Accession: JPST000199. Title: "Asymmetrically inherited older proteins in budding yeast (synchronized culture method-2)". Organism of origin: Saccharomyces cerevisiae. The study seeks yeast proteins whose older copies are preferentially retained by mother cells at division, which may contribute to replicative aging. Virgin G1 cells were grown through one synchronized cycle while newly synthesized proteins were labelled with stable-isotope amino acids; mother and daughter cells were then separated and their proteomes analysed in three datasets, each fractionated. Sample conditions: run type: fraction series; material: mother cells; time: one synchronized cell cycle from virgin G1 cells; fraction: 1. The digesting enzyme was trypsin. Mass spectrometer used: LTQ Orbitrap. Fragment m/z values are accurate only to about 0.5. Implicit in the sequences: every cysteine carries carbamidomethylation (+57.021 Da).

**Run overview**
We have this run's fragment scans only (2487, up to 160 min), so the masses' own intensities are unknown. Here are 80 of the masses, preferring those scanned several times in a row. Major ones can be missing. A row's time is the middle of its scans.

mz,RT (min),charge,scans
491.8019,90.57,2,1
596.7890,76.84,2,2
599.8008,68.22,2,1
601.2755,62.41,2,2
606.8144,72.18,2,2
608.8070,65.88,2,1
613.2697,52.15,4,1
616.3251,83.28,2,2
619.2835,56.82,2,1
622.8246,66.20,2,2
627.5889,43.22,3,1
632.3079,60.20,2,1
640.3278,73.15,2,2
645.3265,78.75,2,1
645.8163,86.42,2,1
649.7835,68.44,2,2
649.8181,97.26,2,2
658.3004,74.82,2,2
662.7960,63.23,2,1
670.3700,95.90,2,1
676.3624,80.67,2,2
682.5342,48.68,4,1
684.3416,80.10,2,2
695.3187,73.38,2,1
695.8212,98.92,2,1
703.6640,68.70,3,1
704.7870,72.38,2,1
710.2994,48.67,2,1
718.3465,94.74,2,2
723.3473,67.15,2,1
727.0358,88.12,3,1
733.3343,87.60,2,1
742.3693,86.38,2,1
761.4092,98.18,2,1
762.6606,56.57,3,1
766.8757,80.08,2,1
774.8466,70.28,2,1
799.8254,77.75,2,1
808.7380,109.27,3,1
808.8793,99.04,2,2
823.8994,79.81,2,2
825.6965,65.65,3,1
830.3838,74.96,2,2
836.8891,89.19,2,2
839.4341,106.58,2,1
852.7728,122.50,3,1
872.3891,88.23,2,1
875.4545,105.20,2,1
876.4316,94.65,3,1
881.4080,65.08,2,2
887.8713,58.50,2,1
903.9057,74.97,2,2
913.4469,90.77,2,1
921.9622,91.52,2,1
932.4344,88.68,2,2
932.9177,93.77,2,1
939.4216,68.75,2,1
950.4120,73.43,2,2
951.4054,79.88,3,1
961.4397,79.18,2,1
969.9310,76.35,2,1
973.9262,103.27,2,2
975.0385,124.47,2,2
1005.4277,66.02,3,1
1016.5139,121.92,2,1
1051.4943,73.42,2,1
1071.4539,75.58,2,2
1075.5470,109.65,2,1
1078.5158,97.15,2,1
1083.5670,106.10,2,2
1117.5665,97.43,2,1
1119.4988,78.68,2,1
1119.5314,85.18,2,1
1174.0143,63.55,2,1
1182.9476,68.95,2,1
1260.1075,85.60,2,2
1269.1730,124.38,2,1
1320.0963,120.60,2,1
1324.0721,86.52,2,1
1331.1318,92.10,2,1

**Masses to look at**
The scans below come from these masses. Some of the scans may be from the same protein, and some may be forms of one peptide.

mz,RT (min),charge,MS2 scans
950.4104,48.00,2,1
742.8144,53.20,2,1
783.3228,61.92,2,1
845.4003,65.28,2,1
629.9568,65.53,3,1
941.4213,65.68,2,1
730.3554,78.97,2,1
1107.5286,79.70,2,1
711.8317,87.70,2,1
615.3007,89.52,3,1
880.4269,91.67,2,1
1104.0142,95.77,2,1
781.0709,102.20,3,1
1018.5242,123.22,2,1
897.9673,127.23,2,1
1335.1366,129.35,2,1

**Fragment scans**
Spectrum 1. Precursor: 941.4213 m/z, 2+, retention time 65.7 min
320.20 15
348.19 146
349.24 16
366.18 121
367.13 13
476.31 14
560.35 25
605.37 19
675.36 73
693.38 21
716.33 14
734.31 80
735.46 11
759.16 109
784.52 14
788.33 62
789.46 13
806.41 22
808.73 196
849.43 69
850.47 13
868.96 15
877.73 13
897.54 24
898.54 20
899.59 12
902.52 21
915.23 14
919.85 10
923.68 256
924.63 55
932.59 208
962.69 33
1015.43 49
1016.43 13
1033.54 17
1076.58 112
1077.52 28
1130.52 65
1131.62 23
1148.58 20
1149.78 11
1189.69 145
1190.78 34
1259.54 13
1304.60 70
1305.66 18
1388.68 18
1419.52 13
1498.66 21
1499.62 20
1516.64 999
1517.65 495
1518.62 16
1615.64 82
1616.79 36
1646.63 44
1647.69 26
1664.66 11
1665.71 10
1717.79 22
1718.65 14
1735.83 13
Proposed peptide: EHVPDDINLDEEEEAK
Reliability: 99%
Marked peaks:
  1516.64 y13
  1517.65 y13 M+1
  932.59 parent-18^2
  808.73 y14^2
  348.19 b3-18
  1189.69 y10
  366.18 b3
  1076.58 y9
  759.16 y13^2
  1615.64 y14
  734.31 y6
  675.36 b6-18
  1304.60 y11
  849.43 y7
  1130.52 b10-18
  788.33 b7-18
  1015.43 b9-18
  1646.63 b14-18
  1616.79 y14 M+1
  1190.78 y10 M+1
  962.69 y8
  1077.52 y9 M+1
  560.35 b5-18
  1717.79 b15-18
  806.41 b7
  693.38 b6
  902.52 b8-18
  1498.66 y13-18
  1148.58 b10
  1305.66 y11 M+1
  1033.54 b9
  789.46 b7-18 M+1
  367.13 b3 M+1
  850.47 y7 M+1
  735.46 y6 M+1
  1149.78 b10 M+1

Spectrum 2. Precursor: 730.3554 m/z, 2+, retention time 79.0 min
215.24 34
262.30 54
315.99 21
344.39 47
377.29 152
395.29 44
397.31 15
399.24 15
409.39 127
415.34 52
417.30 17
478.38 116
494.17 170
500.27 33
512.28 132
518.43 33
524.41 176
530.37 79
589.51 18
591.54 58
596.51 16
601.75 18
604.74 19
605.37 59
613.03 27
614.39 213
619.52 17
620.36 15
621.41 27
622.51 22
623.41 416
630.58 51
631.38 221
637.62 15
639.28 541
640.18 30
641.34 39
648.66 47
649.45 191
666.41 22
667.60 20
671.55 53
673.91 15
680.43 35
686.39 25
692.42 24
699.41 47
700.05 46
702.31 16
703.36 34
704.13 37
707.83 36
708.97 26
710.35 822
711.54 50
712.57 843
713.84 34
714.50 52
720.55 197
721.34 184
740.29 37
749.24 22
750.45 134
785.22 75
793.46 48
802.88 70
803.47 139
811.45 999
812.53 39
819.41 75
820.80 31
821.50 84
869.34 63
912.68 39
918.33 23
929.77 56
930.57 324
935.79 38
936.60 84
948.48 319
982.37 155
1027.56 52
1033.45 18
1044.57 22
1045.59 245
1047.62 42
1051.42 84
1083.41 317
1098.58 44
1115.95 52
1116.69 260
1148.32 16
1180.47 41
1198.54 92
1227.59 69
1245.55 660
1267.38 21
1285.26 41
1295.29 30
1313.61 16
Proposed peptide: TIEADLTADDFSR[+6.0201]
Reliability: 95%
Marked peaks:
  1245.55 y11
  623.41 y11^2
  930.57 y8
  1116.69 y10
  1045.59 y9 or b10
  614.39 y11-18^2
  512.28 b5-18 or y4-18
  409.39 y7^2
  1227.59 y11-18
  699.41 y6-17
  344.39 b3
  1098.58 y10-18
  215.24 b2

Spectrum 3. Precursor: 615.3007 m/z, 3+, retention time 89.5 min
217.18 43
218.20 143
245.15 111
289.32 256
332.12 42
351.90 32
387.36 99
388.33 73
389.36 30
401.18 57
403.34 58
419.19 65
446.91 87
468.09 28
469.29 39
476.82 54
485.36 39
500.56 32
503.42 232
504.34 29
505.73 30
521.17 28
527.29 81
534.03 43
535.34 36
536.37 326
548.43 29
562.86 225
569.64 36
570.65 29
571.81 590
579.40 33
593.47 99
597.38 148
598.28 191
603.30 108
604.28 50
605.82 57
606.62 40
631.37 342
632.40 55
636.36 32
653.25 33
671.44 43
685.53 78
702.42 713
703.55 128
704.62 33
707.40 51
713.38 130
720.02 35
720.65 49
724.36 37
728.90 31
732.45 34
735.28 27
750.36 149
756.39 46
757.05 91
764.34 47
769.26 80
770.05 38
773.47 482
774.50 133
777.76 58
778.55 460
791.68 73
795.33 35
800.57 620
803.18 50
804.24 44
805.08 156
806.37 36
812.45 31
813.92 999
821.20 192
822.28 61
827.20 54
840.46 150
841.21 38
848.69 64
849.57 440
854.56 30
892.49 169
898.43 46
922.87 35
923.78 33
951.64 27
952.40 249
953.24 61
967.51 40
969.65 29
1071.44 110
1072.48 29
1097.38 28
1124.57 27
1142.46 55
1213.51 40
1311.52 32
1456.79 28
Proposed peptide: DESSPYAAMLAAQDVAAK[+6.0201]
Reliability: 40%
Marked peaks:
  800.57 y16^2
  952.40 b9
  503.42 y10-18^2
  821.20 b8
  892.49 y9
  750.36 b7
  713.38 y14^2
  245.15 b2
  757.05 y15^2
  446.91 y9^2
  419.19 b4
  953.24 b9 M+1
  822.28 b8 M+1
  401.18 b4-18
  476.82 b9^2
  217.18 a2
  332.12 b3

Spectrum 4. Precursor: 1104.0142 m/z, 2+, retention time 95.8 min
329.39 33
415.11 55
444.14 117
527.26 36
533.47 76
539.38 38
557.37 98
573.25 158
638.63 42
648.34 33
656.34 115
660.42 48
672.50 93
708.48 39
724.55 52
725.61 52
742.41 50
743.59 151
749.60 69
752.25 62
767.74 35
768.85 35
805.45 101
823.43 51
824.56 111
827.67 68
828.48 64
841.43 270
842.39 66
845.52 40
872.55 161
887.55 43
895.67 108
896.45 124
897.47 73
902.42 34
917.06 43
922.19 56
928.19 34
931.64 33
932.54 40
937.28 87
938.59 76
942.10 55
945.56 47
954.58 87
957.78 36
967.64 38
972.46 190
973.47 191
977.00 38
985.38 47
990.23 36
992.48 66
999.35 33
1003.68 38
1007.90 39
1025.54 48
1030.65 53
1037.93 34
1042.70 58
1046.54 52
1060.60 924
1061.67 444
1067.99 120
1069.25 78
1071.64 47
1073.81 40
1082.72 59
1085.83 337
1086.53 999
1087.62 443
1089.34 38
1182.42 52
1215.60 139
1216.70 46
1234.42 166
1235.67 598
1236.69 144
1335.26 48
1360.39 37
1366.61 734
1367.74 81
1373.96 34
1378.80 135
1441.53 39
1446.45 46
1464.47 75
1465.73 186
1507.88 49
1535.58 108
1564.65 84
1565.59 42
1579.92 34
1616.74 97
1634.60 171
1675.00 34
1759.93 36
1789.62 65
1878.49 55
Proposed peptide: DSTNPNLVMPIEFTDEEQK
Reliability: 99%
Marked peaks:
  1366.61 y11
  1235.67 y10
  841.43 b8
  972.46 b9
  1465.73 y12
  1236.69 y10 M+1
  896.45 y7
  824.56 b8-17
  895.67 y15^2
  954.58 b9-18
  1367.74 y11 M+1
  897.47 y7 M+1
  842.39 b8 M+1
  1046.54 y18^2
  823.43 b8-18
  742.41 b7
  1025.54 y8
  648.34 y5

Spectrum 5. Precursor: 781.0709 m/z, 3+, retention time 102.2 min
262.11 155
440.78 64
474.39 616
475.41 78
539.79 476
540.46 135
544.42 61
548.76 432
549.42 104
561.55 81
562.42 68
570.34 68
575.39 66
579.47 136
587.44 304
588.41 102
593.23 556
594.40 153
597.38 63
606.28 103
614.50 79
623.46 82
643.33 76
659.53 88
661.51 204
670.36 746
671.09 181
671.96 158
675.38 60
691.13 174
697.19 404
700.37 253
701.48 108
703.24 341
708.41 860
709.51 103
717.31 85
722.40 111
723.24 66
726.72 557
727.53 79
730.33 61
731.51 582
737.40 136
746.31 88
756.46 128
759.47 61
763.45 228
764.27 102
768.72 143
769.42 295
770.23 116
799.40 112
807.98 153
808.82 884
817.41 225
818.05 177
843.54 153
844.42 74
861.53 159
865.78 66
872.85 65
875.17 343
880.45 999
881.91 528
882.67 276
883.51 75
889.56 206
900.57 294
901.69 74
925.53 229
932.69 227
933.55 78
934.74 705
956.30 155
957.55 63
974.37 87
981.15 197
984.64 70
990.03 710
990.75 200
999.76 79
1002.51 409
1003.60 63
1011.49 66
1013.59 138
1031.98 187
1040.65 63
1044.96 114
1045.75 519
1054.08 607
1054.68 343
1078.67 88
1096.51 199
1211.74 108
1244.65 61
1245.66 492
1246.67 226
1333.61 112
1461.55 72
Proposed peptide: unknown

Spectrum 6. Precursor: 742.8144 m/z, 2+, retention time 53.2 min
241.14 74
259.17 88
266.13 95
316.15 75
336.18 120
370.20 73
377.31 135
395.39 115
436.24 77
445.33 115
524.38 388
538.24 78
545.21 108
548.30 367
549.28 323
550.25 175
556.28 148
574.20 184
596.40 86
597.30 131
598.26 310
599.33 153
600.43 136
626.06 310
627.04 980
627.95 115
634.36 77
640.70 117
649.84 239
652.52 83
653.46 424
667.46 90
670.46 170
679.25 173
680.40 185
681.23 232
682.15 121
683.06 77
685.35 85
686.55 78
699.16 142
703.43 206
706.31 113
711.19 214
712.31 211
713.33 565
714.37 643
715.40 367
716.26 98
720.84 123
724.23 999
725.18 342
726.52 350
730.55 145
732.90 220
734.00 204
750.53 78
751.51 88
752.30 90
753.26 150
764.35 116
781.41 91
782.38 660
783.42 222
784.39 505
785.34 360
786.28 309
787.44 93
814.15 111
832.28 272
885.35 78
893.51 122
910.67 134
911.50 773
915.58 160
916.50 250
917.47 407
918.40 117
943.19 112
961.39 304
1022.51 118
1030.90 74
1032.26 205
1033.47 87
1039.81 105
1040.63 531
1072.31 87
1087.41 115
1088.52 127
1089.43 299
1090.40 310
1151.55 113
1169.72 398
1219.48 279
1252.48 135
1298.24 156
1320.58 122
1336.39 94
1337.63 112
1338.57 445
Proposed peptide: GEEEEEEEEELK[+6.0201]
Reliability: 99%
Marked peaks:
  911.50 y7
  782.38 y6
  714.37 y11^2
  1040.63 y8
  653.46 y5
  1169.72 y9
  524.38 y4
  1090.40 b9
  961.39 b8
  1219.48 b10
  832.28 b7
  649.84 y10^2
  783.42 y6 M+1
  703.43 b6
  574.20 b5
  556.28 b5-18
  377.31 y3-18
  893.51 y7-18
  1022.51 y8-18
  445.33 b4
  395.39 y3
  1151.55 y9-18
  685.35 b6-18
  316.15 b3

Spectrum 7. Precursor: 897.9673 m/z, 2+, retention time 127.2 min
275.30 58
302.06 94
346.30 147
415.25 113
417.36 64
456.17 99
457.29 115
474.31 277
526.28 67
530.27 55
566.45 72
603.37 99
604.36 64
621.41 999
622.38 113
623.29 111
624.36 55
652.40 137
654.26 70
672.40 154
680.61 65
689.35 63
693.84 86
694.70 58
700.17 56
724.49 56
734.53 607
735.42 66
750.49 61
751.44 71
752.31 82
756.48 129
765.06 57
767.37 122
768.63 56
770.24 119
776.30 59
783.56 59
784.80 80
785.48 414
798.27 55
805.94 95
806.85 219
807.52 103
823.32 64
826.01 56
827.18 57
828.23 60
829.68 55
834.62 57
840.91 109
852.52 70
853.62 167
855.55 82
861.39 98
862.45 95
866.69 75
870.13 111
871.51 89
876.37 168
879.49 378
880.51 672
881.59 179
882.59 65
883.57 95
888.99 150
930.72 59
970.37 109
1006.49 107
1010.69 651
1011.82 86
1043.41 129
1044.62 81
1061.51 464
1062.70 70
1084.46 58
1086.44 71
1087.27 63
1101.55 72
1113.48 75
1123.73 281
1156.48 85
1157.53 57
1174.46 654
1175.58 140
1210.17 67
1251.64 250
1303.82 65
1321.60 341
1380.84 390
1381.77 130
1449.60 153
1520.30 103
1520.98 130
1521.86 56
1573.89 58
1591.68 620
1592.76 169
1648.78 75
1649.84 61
Proposed peptide: DEGIEQLLYIFQAAGK
Reliability: 99%
Marked peaks:
  621.41 y6
  880.51 b8-18 or y8-17
  1010.69 y9
  1591.68 b14
  734.53 y7
  1061.51 b9
  785.48 b7
  1380.84 y12
  1321.60 b11
  1123.73 y10
  474.31 y5
  1251.64 y11
  1592.76 b14 M+1
  672.40 b6
  888.99 parent-18^2
  346.30 y4
  1520.98 b13
  1381.77 y12 M+1
  767.37 b7-18
  457.29 y5-17
  622.38 y6 M+1
  415.25 b4
  603.37 y6-18
  302.06 b3
  1011.82 y9 M+1
  1648.78 b15
  1062.70 b9 M+1
  654.26 b6-18
  526.28 b5-18
  735.42 y7 M+1
  1303.82 b11-18
  1649.84 b15 M+1
  275.30 y3
  1573.89 b14-18
  1521.86 b13 M+1

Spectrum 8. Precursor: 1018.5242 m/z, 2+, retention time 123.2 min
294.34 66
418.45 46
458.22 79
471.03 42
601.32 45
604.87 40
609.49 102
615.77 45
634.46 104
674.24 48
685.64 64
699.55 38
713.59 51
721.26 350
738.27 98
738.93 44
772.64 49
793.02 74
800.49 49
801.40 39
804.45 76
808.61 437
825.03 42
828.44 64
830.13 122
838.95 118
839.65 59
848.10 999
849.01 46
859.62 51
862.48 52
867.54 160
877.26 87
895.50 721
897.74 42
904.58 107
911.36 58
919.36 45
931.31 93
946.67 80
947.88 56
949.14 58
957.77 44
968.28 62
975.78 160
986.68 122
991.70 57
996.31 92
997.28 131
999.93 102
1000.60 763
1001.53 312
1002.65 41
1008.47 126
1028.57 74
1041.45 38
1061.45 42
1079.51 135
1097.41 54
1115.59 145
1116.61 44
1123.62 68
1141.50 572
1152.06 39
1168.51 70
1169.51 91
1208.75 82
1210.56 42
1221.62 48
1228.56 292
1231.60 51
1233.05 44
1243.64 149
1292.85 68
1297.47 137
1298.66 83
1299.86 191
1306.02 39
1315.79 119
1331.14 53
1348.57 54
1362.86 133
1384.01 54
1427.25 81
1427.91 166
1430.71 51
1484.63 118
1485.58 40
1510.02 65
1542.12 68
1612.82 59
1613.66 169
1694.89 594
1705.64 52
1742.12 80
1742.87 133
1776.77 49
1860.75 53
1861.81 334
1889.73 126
Proposed peptide: DLIPIFEEALSSSTDSALK
Reliability: 99%
Marked peaks:
  848.10 y16^2
  895.50 y9
  1694.89 y16
  1141.50 b10
  808.61 y8
  721.26 y7
  1228.56 b11
  1297.47 b12-18
  1079.51 y11
  1889.73 b18
  1008.47 y10
  1315.79 b12
  1484.63 y14
  838.95 y16-18^2
  904.58 y17^2
  634.46 y6
  877.26 y9-18
  1298.66 b12-18 M+1
  1208.75 y12
  1028.57 b9
  1123.62 b10-18
  828.44 b7
  1705.64 b16
  1776.77 b17
  800.49 a7
  1061.45 y11-18
  1210.56 b11-18
  604.87 y12^2
  699.55 b6

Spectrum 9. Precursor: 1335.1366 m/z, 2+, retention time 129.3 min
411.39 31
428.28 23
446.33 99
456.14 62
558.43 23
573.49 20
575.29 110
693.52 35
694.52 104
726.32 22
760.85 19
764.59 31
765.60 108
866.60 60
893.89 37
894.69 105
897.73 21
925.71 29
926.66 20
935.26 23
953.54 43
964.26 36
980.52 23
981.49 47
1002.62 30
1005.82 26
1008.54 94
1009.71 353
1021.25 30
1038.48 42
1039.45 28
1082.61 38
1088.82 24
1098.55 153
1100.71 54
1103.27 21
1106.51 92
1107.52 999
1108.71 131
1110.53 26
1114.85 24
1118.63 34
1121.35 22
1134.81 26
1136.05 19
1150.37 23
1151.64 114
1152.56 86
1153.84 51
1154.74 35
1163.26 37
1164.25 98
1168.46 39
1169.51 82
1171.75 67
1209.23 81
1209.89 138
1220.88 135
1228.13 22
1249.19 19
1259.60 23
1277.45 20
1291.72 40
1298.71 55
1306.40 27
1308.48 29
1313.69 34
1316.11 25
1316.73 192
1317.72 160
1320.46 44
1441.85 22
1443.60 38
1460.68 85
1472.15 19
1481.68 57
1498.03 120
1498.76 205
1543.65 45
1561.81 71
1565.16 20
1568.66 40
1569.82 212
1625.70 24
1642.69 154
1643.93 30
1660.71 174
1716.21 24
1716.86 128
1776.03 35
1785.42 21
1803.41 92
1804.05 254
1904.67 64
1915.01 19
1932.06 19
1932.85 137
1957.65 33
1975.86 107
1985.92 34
Proposed peptide: DINIPIAESFACETVDEALEAAER[+6.0201]
Reliability: 99%
Marked peaks:
  1107.52 y20^2
  1009.71 y9
  1804.05 y16
  1569.82 y14
  1498.76 y13
  1660.71 b15
  1209.89 y11
  1932.85 y17
  1716.86 y15
  765.60 y7
  1975.86 b18
  894.69 y8
  694.52 y6
  1164.25 y21^2
  1460.68 b13
  1561.81 b14
  1171.75 b11
  866.60 b8
  1481.68 y13-17
  1100.71 b10
  1153.84 b11-18
  953.54 b9
  1082.61 b10-18
  1776.03 b16
  1313.69 b12-18
  1985.92 y18-18
  1002.62 y18^2
  925.71 a9
  428.28 a4
  1915.01 y17-18

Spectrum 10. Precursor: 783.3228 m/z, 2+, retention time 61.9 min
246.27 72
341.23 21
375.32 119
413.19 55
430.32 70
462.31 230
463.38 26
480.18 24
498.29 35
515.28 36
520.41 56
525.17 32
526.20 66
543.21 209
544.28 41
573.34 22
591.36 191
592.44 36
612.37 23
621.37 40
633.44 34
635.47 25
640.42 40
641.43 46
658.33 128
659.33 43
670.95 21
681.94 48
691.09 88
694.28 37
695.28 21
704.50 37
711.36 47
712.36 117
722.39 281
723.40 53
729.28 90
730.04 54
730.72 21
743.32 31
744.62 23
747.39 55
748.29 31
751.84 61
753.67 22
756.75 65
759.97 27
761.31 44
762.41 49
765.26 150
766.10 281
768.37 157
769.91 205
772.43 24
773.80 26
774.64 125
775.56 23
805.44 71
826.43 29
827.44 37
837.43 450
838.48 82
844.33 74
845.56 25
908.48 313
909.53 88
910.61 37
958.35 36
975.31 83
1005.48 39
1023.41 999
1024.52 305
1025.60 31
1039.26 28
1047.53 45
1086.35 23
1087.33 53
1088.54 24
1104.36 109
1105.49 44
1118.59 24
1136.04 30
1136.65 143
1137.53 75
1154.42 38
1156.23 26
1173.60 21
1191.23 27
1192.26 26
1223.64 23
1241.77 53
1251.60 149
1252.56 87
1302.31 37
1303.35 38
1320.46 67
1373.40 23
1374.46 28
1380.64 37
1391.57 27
Proposed peptide: ANEDIDADMESEAR
Reliability: 99%
Marked peaks:
  1023.41 y9
  837.43 y7
  908.48 y8
  1024.52 y9 M+1
  722.39 y6
  462.31 y4
  543.21 b5
  591.36 y5
  1251.60 y11
  1136.65 y10
  658.33 b6
  774.64 parent-18^2
  375.32 y3
  712.36 b7-17
  1104.36 b10
  729.28 b7
  909.53 y8 M+1
  691.09 y12^2
  1252.56 y11 M+1
  975.31 b9
  838.48 y7 M+1
  1137.53 y10 M+1
  844.33 b8
  246.27 y2
  430.32 b4
  1320.46 b12
  526.20 b5-17
  413.19 b4-17
  723.40 y6 M+1
  711.36 b7-18
  1105.49 b10 M+1
  659.33 b6 M+1
  544.28 b5 M+1
  640.42 b6-18
  1005.48 y9-18
  1380.64 y12
  827.44 b8-17
  958.35 b9-17
  515.28 a5
  592.44 y5 M+1
  826.43 b8-18
  1391.57 b13
  463.38 y4 M+1
  1118.59 y10-18
  573.34 y5-18
  1173.60 b11-18

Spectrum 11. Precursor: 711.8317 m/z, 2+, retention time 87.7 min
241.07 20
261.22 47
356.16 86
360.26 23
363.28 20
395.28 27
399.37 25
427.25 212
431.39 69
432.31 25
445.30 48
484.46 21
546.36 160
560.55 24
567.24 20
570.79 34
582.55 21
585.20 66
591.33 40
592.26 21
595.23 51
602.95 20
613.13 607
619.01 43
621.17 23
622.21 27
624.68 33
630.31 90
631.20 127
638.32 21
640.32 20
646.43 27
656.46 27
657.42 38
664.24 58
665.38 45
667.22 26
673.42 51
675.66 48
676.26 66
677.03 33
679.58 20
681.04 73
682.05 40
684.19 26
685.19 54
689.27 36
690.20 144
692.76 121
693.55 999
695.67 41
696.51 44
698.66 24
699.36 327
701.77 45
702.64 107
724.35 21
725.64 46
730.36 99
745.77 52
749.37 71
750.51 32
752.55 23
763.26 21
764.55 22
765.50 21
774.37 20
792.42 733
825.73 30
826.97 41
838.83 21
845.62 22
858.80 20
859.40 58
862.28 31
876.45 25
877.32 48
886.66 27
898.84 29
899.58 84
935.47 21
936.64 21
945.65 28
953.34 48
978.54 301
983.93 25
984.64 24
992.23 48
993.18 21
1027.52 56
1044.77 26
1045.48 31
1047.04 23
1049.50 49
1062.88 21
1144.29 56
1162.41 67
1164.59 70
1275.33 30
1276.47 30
Proposed peptide: EEDAWVFDAVNK
Reliability: 99%
Marked peaks:
  693.55 y6
  792.42 y7
  613.13 b5-18
  978.54 y8
  427.25 b4-18
  546.36 y5
  631.20 b5
  702.64 parent-18^2
  730.36 b6
  356.16 b3-18
  1164.59 y10
  431.39 y4
  859.40 b7-18
  1049.50 y9
  877.32 b7
  445.30 b4
  261.22 y2
  1045.48 b9-18
  432.31 y4 M+1
  360.26 y3
  241.07 b2-18
  774.37 y7-18

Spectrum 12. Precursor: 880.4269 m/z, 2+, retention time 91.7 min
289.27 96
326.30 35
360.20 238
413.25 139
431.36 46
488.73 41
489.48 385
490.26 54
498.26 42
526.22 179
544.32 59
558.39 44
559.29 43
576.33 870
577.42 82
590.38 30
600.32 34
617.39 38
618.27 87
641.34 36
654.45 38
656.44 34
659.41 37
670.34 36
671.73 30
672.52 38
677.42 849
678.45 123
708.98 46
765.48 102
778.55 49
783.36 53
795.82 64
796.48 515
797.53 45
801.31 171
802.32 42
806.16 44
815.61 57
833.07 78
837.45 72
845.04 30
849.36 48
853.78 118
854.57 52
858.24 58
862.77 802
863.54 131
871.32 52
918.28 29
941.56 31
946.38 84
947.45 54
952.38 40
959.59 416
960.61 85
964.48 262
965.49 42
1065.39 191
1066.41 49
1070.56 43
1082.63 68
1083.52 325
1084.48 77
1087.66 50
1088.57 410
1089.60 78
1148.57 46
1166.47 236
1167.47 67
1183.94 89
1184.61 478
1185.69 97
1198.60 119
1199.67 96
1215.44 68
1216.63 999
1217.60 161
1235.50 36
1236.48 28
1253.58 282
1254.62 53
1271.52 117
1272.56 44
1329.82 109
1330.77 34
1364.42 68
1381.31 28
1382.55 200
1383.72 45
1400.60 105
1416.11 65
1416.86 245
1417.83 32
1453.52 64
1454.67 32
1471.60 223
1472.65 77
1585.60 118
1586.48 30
Proposed peptide: DDISIQEYLTSEANR[+6.0201]
Reliability: 98%
Marked peaks:
  1216.63 y10
  796.48 y7
  959.59 y8
  1088.57 y9
  964.48 b8
  1416.86 y12
  526.22 b5-18
  801.31 b7
  1217.60 y10 M+1
  413.25 b4-18
  1198.60 y10-18
  1329.82 y11
  765.48 y13^2
  1199.67 y10-18 M+1
  960.61 y8 M+1
  946.38 b8-18
  1089.60 y9 M+1
  544.32 b5
  783.36 b7-18
  778.55 y7-18
  708.98 y12^2
  431.36 b4
  797.53 y7 M+1
  1070.56 y9-18
  965.49 b8 M+1
  802.32 b7 M+1
  654.45 b6-18
  326.30 b3-18
  1330.77 y11 M+1
  1417.83 y12 M+1
  941.56 y8-18

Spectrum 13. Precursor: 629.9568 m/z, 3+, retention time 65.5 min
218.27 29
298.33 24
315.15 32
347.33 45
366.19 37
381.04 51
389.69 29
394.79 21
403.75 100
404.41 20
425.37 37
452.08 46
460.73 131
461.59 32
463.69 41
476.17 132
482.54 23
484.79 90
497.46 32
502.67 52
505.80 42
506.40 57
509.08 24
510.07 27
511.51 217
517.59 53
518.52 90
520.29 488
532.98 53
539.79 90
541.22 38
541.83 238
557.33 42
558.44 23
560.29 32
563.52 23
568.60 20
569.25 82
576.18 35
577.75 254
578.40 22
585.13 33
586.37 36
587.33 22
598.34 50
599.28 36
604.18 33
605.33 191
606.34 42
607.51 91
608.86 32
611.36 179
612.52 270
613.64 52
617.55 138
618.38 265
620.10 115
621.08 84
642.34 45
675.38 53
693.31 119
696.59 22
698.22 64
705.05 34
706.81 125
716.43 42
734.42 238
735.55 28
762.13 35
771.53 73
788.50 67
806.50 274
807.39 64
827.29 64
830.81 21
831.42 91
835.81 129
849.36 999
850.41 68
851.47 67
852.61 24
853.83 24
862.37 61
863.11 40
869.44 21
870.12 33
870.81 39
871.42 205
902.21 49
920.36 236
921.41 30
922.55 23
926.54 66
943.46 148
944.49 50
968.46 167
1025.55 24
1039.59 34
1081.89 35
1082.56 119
Relative to scan 1, this peptide measures about 6.02 Da heavier. Recurring here: that scan's b3, b6 and b7. Shifted by that mass: scan 1's y8 to 968.46, y9 to 1082.56.
Proposed peptide: EHVPDDINLDEEEEAK[+6.0201]
Reliability: 99%
Marked peaks:
  806.50 b7
  541.83 y9^2
  920.36 b8
  611.36 y5
  968.46 y8
  460.73 b8^2
  693.31 b6
  1082.56 y9
  403.75 b7^2
  484.79 y8^2
  807.39 b7 M+1
  598.34 y10^2
  366.19 b3
  560.29 b5-18
  921.41 b8 M+1

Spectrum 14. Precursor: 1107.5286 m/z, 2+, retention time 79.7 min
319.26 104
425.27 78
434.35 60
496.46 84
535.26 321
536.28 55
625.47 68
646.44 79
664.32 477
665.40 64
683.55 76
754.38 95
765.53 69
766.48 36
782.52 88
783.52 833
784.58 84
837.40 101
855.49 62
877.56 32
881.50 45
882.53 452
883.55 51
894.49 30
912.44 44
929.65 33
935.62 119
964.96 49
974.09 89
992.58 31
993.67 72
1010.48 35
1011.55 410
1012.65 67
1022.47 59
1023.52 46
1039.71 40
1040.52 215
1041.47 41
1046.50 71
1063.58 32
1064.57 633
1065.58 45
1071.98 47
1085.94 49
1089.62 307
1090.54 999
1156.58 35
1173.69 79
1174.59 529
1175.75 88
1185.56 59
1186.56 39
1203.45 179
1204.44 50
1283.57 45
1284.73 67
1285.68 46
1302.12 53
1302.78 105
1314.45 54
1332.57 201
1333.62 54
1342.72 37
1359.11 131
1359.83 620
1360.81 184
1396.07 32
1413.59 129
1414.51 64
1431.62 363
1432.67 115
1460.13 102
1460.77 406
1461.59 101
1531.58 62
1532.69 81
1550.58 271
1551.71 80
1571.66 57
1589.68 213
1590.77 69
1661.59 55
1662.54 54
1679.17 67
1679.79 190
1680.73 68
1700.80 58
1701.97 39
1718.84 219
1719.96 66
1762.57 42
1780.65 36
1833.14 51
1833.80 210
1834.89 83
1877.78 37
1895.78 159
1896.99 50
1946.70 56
Proposed peptide: APVIDEETGQYEVLETDGSR[+6.0201]
Reliability: 99%
Marked peaks:
  783.52 y7
  1359.83 y12
  1174.59 y10
  882.53 y8
  1011.55 y9
  1460.77 y13
  1431.62 b13
  1718.84 y15
  1040.52 b10
  1589.68 y14
  1833.80 y16
  1332.57 b12
  1360.81 y12 M+1
  1203.45 b11
  1413.59 b13-18
  1432.67 b13 M+1
  1302.78 y11
  1461.59 y13 M+1
  837.40 b8-18
  754.38 b7
  974.09 y17^2
  1175.75 y10 M+1
  784.58 y7 M+1
  496.46 b5
  1834.89 y16 M+1
  1590.77 y14 M+1
  625.47 b6
  1012.65 y9 M+1
  1284.73 y11-18
  1719.96 y15 M+1
  1414.51 b13-18 M+1
  855.49 b8
  1185.56 b11-18
  1022.47 b10-18
  1700.80 y15-18
  1571.66 y14-18
  1333.62 b12 M+1
  883.55 y8 M+1
  1204.44 b11 M+1
  912.44 b9
  1041.47 b10 M+1
  1701.97 y15-18 M+1
  1342.72 y12-17
  1156.58 y10-18
  894.49 b9-18

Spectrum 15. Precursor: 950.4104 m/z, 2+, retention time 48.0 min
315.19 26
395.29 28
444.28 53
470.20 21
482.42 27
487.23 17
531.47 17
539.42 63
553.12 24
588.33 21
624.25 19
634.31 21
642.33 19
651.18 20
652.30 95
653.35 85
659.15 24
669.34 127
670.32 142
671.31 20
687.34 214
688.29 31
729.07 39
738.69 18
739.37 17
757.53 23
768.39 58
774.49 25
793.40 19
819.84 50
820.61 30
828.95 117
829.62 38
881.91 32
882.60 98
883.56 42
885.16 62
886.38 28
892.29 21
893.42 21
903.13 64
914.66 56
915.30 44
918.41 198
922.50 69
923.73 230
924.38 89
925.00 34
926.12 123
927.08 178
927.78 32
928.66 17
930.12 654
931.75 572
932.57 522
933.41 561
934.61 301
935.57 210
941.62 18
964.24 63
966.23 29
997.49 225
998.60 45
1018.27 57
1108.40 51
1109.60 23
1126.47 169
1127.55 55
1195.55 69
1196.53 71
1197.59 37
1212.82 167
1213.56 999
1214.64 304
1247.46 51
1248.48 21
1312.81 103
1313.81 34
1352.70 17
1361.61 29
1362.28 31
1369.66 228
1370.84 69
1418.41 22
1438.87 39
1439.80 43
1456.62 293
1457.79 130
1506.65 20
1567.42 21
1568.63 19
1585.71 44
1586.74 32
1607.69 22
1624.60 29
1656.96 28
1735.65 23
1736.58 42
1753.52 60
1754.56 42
Proposed peptide: NEAESGVSEDNDNGSLEK[+6.0201]
Reliability: 99%
Marked peaks:
  1213.56 y11
  1214.64 y11 M+1
  1456.62 y14
  1369.66 y13
  997.49 y9
  687.34 b7
  1126.47 y10
  670.32 b7-17
  1457.79 y14 M+1
  669.34 b7-18
  828.95 y16^2
  1312.81 y12
  882.60 y8
  653.35 y6
  1196.53 y11-17
  1195.55 y11-18
  1370.84 y13 M+1
  539.42 y5
  768.39 y7
  1127.55 y10 M+1
  444.28 b4
  1247.46 b12
  998.60 y9 M+1
  1585.71 y15
  883.56 y8 M+1
  1197.59 y11-17 M+1
  1313.81 y12 M+1
  1586.74 y15 M+1
  688.29 b7 M+1
  1361.61 b13
  395.29 y3
  482.42 y4
  315.19 b3
  774.49 b8
  1248.48 b12 M+1
  588.33 b6
  671.31 b7-17 M+1

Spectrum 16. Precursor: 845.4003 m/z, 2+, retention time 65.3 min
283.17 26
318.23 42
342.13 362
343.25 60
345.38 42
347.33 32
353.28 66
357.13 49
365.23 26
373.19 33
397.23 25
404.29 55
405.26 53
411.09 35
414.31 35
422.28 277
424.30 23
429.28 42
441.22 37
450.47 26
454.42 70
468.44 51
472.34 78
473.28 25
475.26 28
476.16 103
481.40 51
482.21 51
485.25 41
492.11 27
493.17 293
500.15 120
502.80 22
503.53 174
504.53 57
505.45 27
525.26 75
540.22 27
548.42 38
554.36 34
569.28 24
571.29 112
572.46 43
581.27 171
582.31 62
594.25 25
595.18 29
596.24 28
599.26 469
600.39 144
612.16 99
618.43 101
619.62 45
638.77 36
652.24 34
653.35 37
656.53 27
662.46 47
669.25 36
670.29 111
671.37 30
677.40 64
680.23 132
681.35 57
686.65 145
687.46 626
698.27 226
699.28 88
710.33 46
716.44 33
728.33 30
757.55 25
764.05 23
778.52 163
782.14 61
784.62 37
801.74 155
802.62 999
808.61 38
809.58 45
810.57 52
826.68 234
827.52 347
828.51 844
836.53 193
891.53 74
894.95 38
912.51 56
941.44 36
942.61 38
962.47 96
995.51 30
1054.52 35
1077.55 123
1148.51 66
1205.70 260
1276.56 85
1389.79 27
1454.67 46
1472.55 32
Proposed peptide: QGDLAGADALTENTDAK
Reliability: 99%
Marked peaks:
  1205.70 y12
  836.53 parent-18^2
  778.52 y7
  686.65 y14-18^2
  1077.55 y10
  962.47 y9
  1276.56 y13
  525.26 b6-17
  891.53 y8
  1148.51 y11
  677.40 y6
  912.51 b10
  468.44 b5-17
  1454.67 b15-18
  710.33 b8-18
  485.25 b5
  548.42 y5
  414.31 b4
  728.33 b8
  995.51 b11-18
  1389.79 y14
  283.17 b3-18
  397.23 b4-17

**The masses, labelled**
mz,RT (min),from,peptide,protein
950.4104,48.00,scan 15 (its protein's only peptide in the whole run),NEAESGVSEDNDNGSLEK[+6.0201],PEX30 (rests on one peptide)
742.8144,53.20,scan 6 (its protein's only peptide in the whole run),GEEEEEEEEELK[+6.0201],UBP10 (rests on one peptide)
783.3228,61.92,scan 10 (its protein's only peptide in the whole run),ANEDIDADMESEAR,IOC4 (rests on one peptide)
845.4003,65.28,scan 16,QGDLAGADALTENTDAK,SHQ1
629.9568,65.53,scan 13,EHVPDDINLDEEEEAK[+6.0201],MDM38
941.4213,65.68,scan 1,EHVPDDINLDEEEEAK,MDM38
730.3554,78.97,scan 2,TIEADLTADDFSR[+6.0201],GCN1
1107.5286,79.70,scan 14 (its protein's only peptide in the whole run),APVIDEETGQYEVLETDGSR[+6.0201],RIO1 (rests on one peptide)
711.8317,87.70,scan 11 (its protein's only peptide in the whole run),EEDAWVFDAVNK,CAB3 (rests on one peptide)
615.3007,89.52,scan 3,DESSPYAAMLAAQDVAAK[+6.0201] (only a guess),"RPS14A (or a close relative), if the peptide is right"
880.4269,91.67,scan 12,DDISIQEYLTSEANR[+6.0201],ACC1
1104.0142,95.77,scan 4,DSTNPNLVMPIEFTDEEQK,SHQ1
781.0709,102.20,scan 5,not assigned,-
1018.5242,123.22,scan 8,DLIPIFEEALSSSTDSALK,GCN1
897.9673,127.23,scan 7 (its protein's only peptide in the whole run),DEGIEQLLYIFQAAGK,GSH1 (rests on one peptide)
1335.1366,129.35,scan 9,DINIPIAESFACETVDEALEAAER[+6.0201],CPA2

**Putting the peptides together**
- Scans 2 and 8: 2 peptides of eIF-2-alpha kinase activator GCN1 (GCN1, P33892). These scans cover residues 718-730 and 1247-1265 of its 2672 residues.
- Scans 4 and 16: 2 peptides of Protein SHQ1 (SHQ1, P40486). These scans cover residues 100-116 and 261-279 of its 507 residues.